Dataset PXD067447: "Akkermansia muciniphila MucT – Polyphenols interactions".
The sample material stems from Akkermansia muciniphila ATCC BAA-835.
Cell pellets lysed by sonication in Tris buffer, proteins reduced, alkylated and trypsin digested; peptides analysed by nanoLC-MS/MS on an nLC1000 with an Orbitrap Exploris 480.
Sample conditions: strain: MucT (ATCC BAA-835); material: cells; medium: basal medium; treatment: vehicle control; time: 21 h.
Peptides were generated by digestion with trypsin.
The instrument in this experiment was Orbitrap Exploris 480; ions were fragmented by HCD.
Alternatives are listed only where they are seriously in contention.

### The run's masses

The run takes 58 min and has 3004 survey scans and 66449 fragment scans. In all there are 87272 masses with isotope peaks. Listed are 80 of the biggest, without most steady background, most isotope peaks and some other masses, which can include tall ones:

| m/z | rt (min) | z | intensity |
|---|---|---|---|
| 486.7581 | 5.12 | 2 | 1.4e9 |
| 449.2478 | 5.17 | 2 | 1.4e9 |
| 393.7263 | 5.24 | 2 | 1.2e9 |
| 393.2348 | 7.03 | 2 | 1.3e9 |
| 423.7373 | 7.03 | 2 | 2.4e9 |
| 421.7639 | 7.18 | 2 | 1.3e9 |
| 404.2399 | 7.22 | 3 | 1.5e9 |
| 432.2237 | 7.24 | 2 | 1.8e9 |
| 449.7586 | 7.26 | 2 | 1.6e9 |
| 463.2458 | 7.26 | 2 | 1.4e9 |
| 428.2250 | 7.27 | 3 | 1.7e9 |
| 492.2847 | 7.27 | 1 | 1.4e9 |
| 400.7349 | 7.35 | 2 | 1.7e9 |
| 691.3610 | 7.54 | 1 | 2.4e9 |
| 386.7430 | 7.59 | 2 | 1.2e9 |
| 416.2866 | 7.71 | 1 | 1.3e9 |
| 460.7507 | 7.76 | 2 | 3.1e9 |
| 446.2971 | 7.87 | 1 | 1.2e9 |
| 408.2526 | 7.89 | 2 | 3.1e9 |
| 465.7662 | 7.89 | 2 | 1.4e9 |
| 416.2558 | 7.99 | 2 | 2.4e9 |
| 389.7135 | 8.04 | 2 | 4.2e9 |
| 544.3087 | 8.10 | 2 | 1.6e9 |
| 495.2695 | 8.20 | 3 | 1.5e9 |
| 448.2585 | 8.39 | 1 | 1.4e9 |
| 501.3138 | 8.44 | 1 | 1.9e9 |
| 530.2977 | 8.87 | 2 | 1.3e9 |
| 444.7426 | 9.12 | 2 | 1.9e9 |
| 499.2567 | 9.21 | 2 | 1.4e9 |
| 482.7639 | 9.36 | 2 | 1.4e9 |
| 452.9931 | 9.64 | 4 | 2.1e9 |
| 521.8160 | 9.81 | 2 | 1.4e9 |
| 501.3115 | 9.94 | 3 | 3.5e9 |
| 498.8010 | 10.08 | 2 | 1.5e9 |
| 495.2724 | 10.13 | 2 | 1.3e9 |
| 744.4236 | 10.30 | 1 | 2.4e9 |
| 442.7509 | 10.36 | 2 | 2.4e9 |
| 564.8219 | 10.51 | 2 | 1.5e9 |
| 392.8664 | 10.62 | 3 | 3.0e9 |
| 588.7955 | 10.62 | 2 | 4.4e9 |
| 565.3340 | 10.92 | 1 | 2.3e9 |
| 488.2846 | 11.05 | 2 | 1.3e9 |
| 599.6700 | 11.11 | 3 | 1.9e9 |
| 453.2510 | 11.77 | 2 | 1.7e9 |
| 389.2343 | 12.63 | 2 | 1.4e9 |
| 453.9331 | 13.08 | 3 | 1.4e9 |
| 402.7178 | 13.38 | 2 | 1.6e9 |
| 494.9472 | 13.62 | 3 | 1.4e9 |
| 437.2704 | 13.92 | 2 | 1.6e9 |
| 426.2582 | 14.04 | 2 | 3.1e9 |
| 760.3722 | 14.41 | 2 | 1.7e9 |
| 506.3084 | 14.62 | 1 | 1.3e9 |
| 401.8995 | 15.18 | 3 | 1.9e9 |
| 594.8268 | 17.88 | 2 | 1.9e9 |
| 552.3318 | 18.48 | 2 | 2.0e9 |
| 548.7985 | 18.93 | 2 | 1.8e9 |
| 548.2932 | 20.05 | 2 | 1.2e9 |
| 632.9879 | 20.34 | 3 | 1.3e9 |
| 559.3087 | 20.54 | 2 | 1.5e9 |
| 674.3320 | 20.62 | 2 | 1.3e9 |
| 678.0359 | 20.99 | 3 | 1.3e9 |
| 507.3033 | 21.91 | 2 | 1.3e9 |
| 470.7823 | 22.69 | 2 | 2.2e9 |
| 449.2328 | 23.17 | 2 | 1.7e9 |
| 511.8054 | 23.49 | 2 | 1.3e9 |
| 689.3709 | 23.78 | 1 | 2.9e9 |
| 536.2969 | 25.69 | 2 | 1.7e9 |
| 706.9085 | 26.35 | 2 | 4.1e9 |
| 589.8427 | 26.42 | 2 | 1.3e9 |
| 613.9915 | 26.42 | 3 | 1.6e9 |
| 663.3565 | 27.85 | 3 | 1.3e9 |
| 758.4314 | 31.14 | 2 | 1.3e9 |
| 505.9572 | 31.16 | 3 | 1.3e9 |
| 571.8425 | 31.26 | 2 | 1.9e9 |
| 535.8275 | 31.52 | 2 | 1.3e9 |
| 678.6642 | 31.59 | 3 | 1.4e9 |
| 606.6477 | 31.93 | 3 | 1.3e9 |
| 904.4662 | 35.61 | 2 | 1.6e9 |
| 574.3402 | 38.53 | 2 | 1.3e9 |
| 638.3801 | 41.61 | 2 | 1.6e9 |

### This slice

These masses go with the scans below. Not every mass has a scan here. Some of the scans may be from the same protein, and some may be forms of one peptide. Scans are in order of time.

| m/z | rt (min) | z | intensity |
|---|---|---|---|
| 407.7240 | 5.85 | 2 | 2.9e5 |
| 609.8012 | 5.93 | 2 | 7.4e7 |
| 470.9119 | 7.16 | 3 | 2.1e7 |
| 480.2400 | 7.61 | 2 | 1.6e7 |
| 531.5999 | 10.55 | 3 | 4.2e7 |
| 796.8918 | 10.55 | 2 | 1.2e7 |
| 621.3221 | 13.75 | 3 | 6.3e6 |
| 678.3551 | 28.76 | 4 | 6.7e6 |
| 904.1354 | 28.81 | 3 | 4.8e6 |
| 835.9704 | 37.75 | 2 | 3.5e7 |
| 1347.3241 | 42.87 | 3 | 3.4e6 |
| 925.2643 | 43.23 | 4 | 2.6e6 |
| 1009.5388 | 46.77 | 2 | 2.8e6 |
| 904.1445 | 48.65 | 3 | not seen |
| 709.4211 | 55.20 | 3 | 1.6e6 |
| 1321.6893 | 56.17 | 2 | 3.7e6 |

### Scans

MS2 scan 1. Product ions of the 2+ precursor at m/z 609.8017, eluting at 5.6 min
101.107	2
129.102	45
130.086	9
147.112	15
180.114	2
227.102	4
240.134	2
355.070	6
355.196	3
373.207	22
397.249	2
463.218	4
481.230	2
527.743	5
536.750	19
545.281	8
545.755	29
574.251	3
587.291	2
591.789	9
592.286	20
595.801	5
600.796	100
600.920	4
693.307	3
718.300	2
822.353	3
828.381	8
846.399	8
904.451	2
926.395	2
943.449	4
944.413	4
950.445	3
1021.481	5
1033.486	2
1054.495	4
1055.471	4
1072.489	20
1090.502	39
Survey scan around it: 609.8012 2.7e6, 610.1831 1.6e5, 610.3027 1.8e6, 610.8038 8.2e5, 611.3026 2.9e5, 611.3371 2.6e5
What each peak is:
- 600.80: parent-H2O++
- 129.10: y1-H2O
- 1090.50: y9
- 545.76: y9++
- 1072.49: b9
- 536.75: b9++
- 147.11: y1
- 130.09: y1-NH3
- 527.74: b9-H2O++
- 1055.47: b9-NH3
- 463.22: b8-H2O++
- 943.45: b8
- 693.31: b6
- 101.11: a1
Candidates: {"KSM(+15.99)VC(+71.04)GHLEK": 0.30}
From: Uncharacterized protein (AMLFYP55_01999, A0A6N2SAC8), if the peptide is right

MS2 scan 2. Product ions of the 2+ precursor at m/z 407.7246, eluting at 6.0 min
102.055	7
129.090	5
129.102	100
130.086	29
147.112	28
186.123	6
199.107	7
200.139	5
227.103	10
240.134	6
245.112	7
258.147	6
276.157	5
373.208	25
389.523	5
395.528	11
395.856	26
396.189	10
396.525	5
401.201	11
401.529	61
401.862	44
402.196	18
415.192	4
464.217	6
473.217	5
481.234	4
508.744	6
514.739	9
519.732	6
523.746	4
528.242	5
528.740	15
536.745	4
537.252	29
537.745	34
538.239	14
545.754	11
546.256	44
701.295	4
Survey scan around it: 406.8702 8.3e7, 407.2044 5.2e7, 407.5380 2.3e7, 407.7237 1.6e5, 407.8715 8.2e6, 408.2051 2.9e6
What each peak is:
- 129.10: y1-H2O
- 130.09: y1-NH3
- 147.11: y1
- 102.06: imm. E
- 258.15: y2-H2O
- 276.16: y2
Candidates: {"KNQPAEK": 0.30}
From: Chloride channel core (Amuc_2049, B2UP88), if the peptide is right

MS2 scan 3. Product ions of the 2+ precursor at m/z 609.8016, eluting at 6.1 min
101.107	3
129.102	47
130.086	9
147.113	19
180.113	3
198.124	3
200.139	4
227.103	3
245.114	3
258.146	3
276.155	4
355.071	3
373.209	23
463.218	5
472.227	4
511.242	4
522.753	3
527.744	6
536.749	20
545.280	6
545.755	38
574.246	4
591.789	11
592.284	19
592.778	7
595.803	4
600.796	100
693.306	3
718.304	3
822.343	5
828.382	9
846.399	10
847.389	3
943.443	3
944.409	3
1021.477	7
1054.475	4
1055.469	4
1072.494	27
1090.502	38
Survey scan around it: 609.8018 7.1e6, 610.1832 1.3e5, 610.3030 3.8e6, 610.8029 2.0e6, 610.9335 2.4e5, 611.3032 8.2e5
What each peak is:
- 600.80: parent-H2O++
- 129.10: y1-H2O
- 1090.50: y9
- 545.76: y9++
- 1072.49: b9
- 536.75: b9++
- 147.11: y1
- 130.09: y1-NH3
- 527.74: b9-H2O++
- 1055.47: b9-NH3
- 472.23: b8++
- 276.16: y2
- 1054.48: b9-H2O
- 101.11: a1
- 258.15: y2-H2O
- 693.31: b6
- 943.44: b8
- 198.12: b2-H2O
Candidates: {"KSM(+15.99)VC(+71.04)GHLEK": 0.40}
From: Uncharacterized protein (AMLFYP55_01999, A0A6N2SAC8), if the peptide is right

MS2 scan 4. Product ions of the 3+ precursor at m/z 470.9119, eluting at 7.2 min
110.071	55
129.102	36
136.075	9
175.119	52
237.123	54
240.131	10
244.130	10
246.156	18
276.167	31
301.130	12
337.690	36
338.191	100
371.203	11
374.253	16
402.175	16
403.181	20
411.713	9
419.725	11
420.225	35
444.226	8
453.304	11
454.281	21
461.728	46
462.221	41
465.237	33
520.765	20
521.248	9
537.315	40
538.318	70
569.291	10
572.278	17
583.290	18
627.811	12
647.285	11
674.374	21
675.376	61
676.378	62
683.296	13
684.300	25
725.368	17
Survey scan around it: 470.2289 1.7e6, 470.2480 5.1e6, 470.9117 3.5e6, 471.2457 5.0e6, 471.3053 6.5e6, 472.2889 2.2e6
What each peak is:
- 175.12: y1
- 420.23: y8++
- 465.24: parent-NH3+++
- 520.77: y10++
- 246.16: y2
- 583.29: b11++
- 572.28: b5
- 725.37: y7-NH3
- 627.81: y12++
- 371.20: b3
- 411.71: y8-NH3++
Candidates: {"RVDNSPPGRGEAR": 0.90}
From: Uncharacterized protein (Amuc_1579, B2ULL2)
Probably co-isolated: TYHYAKR/2 at m/z 469.75, with y3 374.25, b3 402.18, y4 537.32, y5 674.37

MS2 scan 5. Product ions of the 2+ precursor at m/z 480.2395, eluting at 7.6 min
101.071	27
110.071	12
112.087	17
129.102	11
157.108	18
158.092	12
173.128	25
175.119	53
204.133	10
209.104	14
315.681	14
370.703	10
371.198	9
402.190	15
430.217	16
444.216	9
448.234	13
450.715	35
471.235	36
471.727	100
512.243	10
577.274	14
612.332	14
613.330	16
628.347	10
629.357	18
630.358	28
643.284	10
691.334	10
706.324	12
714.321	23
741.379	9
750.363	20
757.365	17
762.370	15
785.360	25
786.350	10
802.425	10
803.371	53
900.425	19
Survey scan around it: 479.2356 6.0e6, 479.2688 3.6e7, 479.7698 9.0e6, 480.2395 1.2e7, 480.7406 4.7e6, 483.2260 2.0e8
What each peak is:
- 471.73: parent-NH3++
- 175.12: y1
- 803.37: y7
- 471.24: parent-H2O++
- 785.36: b7
- 714.32: b6
- 157.11: y1-H2O
- 757.37: a7
- 112.09: imm. R-NH3
- 402.19: y7++
- 577.27: y5
- 448.23: y4
- 158.09: y1-NH3
- 706.32: y6
- 512.24: b4
- 786.35: y7-NH3
- 643.28: b5
Candidates: {"RPEEMAAR": 0.99}
From: Uncharacterized protein (Amuc_1579, B2ULL2)

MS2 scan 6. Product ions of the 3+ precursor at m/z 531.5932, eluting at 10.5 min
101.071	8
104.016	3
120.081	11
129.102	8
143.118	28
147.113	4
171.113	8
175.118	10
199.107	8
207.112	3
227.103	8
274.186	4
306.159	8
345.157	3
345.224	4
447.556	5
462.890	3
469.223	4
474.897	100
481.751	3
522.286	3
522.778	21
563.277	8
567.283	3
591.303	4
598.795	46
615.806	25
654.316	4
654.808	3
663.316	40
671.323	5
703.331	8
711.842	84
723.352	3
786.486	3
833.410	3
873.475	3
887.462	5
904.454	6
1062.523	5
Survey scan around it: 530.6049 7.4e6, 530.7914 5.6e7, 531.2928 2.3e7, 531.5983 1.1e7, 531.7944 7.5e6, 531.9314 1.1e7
What each peak is:
- 615.81: y13++
- 120.08: imm. F
- 129.10: y1-H2O
- 101.07: imm. Q
- 904.45: y9
- 1062.52: y11
- 147.11: y1
- 567.28: y12++
- 833.41: y8
- 207.11: a2
- 345.16: b3-H2O
- 723.35: y15++
Candidates: {"FSQPASAAADRESAGK": 0.90}
From: SLA1 homology domain-containing protein (Amuc_0137, B2ULT7)

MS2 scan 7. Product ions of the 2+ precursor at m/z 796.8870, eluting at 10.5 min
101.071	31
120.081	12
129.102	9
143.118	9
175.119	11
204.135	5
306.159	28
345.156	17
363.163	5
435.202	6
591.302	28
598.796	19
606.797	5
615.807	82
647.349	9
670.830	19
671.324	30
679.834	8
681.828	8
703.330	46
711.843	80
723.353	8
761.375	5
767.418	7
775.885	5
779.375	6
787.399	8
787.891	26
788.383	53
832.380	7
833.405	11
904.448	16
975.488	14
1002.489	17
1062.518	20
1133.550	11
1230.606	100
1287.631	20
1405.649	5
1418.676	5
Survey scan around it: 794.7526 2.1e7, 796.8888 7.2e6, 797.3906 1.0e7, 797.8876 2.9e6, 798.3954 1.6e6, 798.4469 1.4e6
The same neutral mass as scan 6, in a different charge state and at about the same time. Recurring here: scan 6's y8, y9, y11, y13++ and y15++.
What each peak is:
- 1230.61: y13
- 615.81: y13++
- 788.38: parent-NH3++
- 101.07: imm. Q
- 671.32: b7-H2O
- 787.89: parent-H2O++
- 1062.52: y11
- 670.83: y14-H2O++
- 345.16: b3-H2O
- 904.45: y9
- 975.49: y10
- 120.08: imm. F
- 833.41: y8
- 1133.55: y12
- 129.10: y1-H2O
- 647.35: y6
- 679.83: y14++
- 723.35: y15++
- 204.14: y2
- 363.16: b3
- 606.80: y13-H2O++
Candidates: {"FSQPASAAADRESAGK": 0.99}
From: SLA1 homology domain-containing protein (Amuc_0137, B2ULT7)
Probably co-isolated: AVPEAYKQDREMR/2 at m/z 796.90, with y1 175.12, y2 306.16, y3 435.20, y4 591.30, b9 1002.49, b11 1287.63, b12 1418.68

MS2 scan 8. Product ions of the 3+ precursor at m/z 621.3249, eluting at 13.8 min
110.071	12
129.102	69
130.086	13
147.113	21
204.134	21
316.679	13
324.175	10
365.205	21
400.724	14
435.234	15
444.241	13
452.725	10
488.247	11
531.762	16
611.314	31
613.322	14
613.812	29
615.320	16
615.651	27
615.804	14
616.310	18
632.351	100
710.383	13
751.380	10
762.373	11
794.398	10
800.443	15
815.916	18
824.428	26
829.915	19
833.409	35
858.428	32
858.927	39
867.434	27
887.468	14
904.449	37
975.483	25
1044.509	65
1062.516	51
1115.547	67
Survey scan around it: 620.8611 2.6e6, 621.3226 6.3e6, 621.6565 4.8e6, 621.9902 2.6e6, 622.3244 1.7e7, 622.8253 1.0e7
Against scan 7, the neutral mass is about 269.19 Da heavier. The peaks in common include that scan's y2, y8, y9, y10, y11 and y13++. Shifted by that mass: scan 7's b3 to 632.35 (b5 here).
What each peak is:
- 632.35: b5
- 129.10: y1-H2O
- 1115.55: y12-H2O
- 1044.51: y11-H2O
- 1062.52: y11
- 858.93: b17++ M+1
- 904.45: y9
- 833.41: y8
- 858.43: b17++
- 615.65: parent-NH3+++
- 975.48: y10
- 147.11: y1
- 204.13: y2
- 365.21: b6++
- 829.92: b16++
- 616.31: y13++ M+1
- 615.32: parent-H2O+++
- 531.76: y11++
- 800.44: b7
- 435.23: b8-H2O++
- 887.47: b8
- 400.72: b7++
- 615.80: y13++
- 130.09: y1-NH3
- 316.68: b5++
- 444.24: b8++
- 762.37: y7
- 488.25: y10++
- 452.73: y9++
- 794.40: b15++
- 324.18: y6++
Candidates: {"LRFSQPASAAADRESAGK": 0.99}
From: SLA1 homology domain-containing protein (Amuc_0137, B2ULT7)

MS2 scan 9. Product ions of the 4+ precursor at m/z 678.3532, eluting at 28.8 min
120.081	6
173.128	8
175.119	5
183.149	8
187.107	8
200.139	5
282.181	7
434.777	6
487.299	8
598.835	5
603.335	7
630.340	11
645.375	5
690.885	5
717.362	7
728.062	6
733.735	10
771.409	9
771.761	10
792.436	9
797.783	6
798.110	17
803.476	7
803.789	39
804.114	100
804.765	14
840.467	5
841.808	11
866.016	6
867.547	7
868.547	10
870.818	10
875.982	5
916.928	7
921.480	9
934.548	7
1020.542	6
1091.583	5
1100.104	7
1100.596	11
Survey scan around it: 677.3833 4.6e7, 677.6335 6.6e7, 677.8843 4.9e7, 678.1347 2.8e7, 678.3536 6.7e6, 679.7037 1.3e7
What each peak is:
- 630.34: y12++
- 792.44: y7
- 921.48: y8
- 771.41: y15++
- 717.36: b13-H2O++
- 120.08: imm. F
- 1020.54: y9
- 200.14: a2
- 1091.58: y10
- 175.12: y1
- 645.38: y6
Candidates: {"QVLEEMRPVSPGQPAAVEFAEAAKR": 0.90}
From: Uncharacterized protein (Amuc_1579, B2ULL2)

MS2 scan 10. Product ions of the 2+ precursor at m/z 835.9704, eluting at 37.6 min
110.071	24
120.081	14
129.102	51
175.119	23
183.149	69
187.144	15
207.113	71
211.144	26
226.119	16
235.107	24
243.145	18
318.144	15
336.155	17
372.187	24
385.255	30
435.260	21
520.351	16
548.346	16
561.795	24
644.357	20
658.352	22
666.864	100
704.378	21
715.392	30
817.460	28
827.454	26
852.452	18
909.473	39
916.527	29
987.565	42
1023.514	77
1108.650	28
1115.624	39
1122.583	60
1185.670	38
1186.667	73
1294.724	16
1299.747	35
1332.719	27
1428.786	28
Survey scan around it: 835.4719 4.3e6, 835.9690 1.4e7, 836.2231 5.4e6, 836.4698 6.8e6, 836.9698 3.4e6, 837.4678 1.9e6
What each peak is:
- 1186.67: y11
- 987.57: y9
- 1115.62: y10
- 1299.75: y12
- 916.53: y8
- 817.46: y7
- 1428.79: y13
- 827.45: parent-NH3++
- 372.19: b3
- 175.12: y1
- 704.38: y6
- 243.15: b2
- 226.12: b2-NH3
Candidates: {"NKELAQAVLAMDVLR": 0.98}
From: Chloride channel core (Amuc_2049, B2UP88)

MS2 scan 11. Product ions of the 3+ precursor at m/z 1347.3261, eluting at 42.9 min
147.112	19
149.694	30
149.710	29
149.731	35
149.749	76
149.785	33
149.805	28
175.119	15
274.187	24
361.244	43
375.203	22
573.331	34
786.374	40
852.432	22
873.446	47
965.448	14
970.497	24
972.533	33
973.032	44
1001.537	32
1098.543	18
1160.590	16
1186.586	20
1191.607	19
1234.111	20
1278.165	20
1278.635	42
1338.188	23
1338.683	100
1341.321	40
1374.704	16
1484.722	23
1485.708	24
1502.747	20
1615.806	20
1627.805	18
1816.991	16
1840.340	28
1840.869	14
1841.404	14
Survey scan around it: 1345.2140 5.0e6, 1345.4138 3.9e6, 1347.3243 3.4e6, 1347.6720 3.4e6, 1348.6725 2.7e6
What each peak is:
- 361.24: y3
- 1278.64: y23++
- 1341.32: parent-H2O+++
- 786.37: b7
- 1840.34: b35++
- 970.50: b9
- 1484.72: b15
- 1186.59: y21++
- 147.11: y1
- 1627.81: y31++
- 1098.54: b11
Candidates: {"ISRENADALGAGAEEPSPEAAALDEN(+0.98)ATLEERVWDTLK": 0.50, "ISRENADALGAGAEEPSPEAAALDENATLEERVWDTLK picked at isotope +1": 0.10}
From: FeS assembly SUF system protein SufT (Amuc_1600, B2ULN3), if the peptide is right

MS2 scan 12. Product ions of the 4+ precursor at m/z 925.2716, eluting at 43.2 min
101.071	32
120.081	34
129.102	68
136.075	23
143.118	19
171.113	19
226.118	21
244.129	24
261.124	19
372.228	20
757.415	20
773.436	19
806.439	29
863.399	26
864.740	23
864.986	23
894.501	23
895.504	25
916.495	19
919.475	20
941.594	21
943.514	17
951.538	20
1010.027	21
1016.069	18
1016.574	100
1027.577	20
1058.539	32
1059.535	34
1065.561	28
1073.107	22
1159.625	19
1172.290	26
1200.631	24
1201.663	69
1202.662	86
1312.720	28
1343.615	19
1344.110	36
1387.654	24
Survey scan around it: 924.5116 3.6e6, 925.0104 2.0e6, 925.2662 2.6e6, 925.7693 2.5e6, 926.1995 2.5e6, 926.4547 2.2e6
What each peak is:
- 1016.57: y10
- 129.10: y1-H2O
- 120.08: imm. F
- 101.07: imm. Q
- 806.44: y8
- 1312.72: y13
- 244.13: b2
- 226.12: b2-H2O
- 757.42: b14-H2O++
- 372.23: y4
- 1027.58: y20++
- 773.44: b7
- 1016.07: b19++
- 943.51: y27+++
Candidates: {"KDPPVVHPLDKFGTIAAMLIKNPAQPIFVTSPAGK": 0.90}
From: Chloride channel core (Amuc_2049, B2UP88)

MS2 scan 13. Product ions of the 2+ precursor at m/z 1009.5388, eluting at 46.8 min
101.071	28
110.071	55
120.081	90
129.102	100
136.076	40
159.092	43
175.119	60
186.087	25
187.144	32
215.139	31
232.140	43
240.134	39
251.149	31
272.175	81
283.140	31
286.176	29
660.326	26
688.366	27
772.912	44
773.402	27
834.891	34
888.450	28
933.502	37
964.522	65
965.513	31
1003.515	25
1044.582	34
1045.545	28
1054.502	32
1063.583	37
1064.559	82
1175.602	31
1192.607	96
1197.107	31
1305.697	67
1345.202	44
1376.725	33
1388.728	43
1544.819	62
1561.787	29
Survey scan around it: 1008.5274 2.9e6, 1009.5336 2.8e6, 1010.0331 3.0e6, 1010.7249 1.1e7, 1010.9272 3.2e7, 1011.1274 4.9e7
What each peak is:
- 1192.61: y10
- 120.08: imm. F
- 1064.56: y9
- 272.18: a2
- 1305.70: y11
- 1544.82: y14
- 175.12: y1
- 772.91: y14++
- 159.09: imm. W
- 240.13: int PAA
- 933.50: y8
- 1376.73: y12
- 1175.60: y10-NH3
- 101.07: imm. Q
Candidates: {"WLSSPAALQMQADFIIAR": 0.90}
From: Uncharacterized protein (Amuc_1579, B2ULL2)

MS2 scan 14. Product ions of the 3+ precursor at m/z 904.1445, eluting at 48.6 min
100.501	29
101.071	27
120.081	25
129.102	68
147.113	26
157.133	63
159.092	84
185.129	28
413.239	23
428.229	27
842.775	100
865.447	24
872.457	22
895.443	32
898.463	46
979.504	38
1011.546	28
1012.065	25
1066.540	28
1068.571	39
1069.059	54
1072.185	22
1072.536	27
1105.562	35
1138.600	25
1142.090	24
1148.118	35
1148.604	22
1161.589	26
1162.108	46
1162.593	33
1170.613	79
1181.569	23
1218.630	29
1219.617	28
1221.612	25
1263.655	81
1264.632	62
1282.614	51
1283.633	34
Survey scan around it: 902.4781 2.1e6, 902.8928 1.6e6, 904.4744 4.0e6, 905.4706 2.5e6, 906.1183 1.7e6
What each peak is:
- 1069.06: b20++
- 898.46: parent-NH3+++
- 101.07: a1
- 120.08: imm. F
Candidates: {"QVLEEMRPVSPGQPAAVEFAEAAKR": 0.60}
From: Uncharacterized protein (Amuc_1579, B2ULL2), if the peptide is right

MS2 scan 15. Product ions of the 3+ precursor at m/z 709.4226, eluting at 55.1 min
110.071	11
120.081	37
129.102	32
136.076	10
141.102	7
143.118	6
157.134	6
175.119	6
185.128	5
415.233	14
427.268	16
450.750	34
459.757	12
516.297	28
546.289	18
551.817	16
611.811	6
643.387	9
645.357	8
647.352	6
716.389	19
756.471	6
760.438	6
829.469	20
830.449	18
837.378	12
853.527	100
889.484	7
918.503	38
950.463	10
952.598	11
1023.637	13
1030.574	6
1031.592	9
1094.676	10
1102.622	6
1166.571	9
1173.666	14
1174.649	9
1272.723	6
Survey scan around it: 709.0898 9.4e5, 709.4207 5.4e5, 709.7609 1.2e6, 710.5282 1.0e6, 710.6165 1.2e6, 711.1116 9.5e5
What each peak is:
- 853.53: y8
- 918.50: b8
- 120.08: imm. F
- 450.75: b8-H2O++
- 516.30: b9++
- 829.47: b7-H2O
- 830.45: b7-NH3
- 427.27: y8++
- 551.82: b10++
- 1173.67: b11
- 415.23: b7-H2O++
- 1023.64: y10
- 459.76: b8++
- 952.60: y9
- 1094.68: y11
- 643.39: y6
- 1031.59: b9
- 157.13: int AL-CO
- 1272.72: b12
- 756.47: y7
- 1102.62: b10
- 175.12: y1
- 647.35: b5
- 760.44: b6
- 185.13: int AL
Candidates: {"RFETILSALAAVPLNLAVAR picked at isotope +1": 0.99}
From: SLA1 homology domain-containing protein (Amuc_0137, B2ULT7)

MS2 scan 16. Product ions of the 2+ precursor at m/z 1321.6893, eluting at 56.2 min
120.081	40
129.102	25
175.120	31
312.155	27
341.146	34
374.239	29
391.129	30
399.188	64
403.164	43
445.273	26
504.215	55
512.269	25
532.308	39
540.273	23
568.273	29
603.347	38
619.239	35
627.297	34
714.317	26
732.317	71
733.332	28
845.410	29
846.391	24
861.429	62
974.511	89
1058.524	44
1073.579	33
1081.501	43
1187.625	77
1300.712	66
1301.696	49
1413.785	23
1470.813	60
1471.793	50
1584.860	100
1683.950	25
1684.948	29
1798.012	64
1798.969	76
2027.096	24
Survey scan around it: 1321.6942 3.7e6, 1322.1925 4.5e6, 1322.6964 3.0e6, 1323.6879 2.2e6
What each peak is: none made
Candidates: no peptide assigned

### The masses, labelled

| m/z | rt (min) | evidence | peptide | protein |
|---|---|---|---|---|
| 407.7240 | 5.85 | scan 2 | KNQPAEK (only a guess) | Chloride channel core (B2UP88), if the peptide is right |
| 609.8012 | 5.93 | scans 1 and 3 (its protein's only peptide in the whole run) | KSM(+15.99)VC(+71.04)GHLEK (only a guess) | Uncharacterized protein (A0A6N2SAC8), if the peptide is right (rests on one peptide) |
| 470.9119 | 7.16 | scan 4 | RVDNSPPGRGEAR | Uncharacterized protein (B2ULL2) |
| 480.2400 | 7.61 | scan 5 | RPEEMAAR | Uncharacterized protein (B2ULL2) |
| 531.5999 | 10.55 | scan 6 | FSQPASAAADRESAGK | SLA1 homology domain-containing protein (B2ULT7) |
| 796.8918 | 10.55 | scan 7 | FSQPASAAADRESAGK | SLA1 homology domain-containing protein (B2ULT7) |
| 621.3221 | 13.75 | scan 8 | LRFSQPASAAADRESAGK | SLA1 homology domain-containing protein (B2ULT7) |
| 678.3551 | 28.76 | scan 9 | QVLEEMRPVSPGQPAAVEFAEAAKR | Uncharacterized protein (B2ULL2) |
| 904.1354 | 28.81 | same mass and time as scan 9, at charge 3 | QVLEEMRPVSPGQPAAVEFAEAAKR | Uncharacterized protein (B2ULL2) |
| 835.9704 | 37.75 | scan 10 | NKELAQAVLAMDVLR | Chloride channel core (B2UP88) |
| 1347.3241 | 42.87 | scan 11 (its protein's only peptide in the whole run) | ISRENADALGAGAEEPSPEAAALDEN(+0.98)ATLEERVWDTLK (uncertain) | FeS assembly SUF system protein SufT (B2ULN3), if the peptide is right (rests on one peptide) |
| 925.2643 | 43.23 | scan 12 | KDPPVVHPLDKFGTIAAMLIKNPAQPIFVTSPAGK | Chloride channel core (B2UP88) |
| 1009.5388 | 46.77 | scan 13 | WLSSPAALQMQADFIIAR | Uncharacterized protein (B2ULL2) |
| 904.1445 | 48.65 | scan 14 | QVLEEMRPVSPGQPAAVEFAEAAKR (uncertain) | Uncharacterized protein (B2ULL2), if the peptide is right |
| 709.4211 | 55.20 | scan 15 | RFETILSALAAVPLNLAVAR picked at isotope +1 | SLA1 homology domain-containing protein (B2ULT7) |
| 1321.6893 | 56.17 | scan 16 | unassigned | - |

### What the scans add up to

- Scans 4, 5, 9 and 13: 4 peptides of Uncharacterized protein (Amuc_1579, B2ULL2). These scans cover residues 151-168, 182-189, 229-253 and 258-270 of its 286 residues. Scan 14 may belong here too.
- Scans 6, 7, 8 and 15: 3 peptides of SLA1 homology domain-containing protein (Amuc_0137, B2ULT7). These scans cover residues 212-231 and 439-456 of its 456 residues.
- Scans 10 and 12: 2 peptides of Chloride channel core (Amuc_2049, B2UP88). These scans cover residues 471-505 and 521-535 of its 596 residues. Scan 2 may belong here too.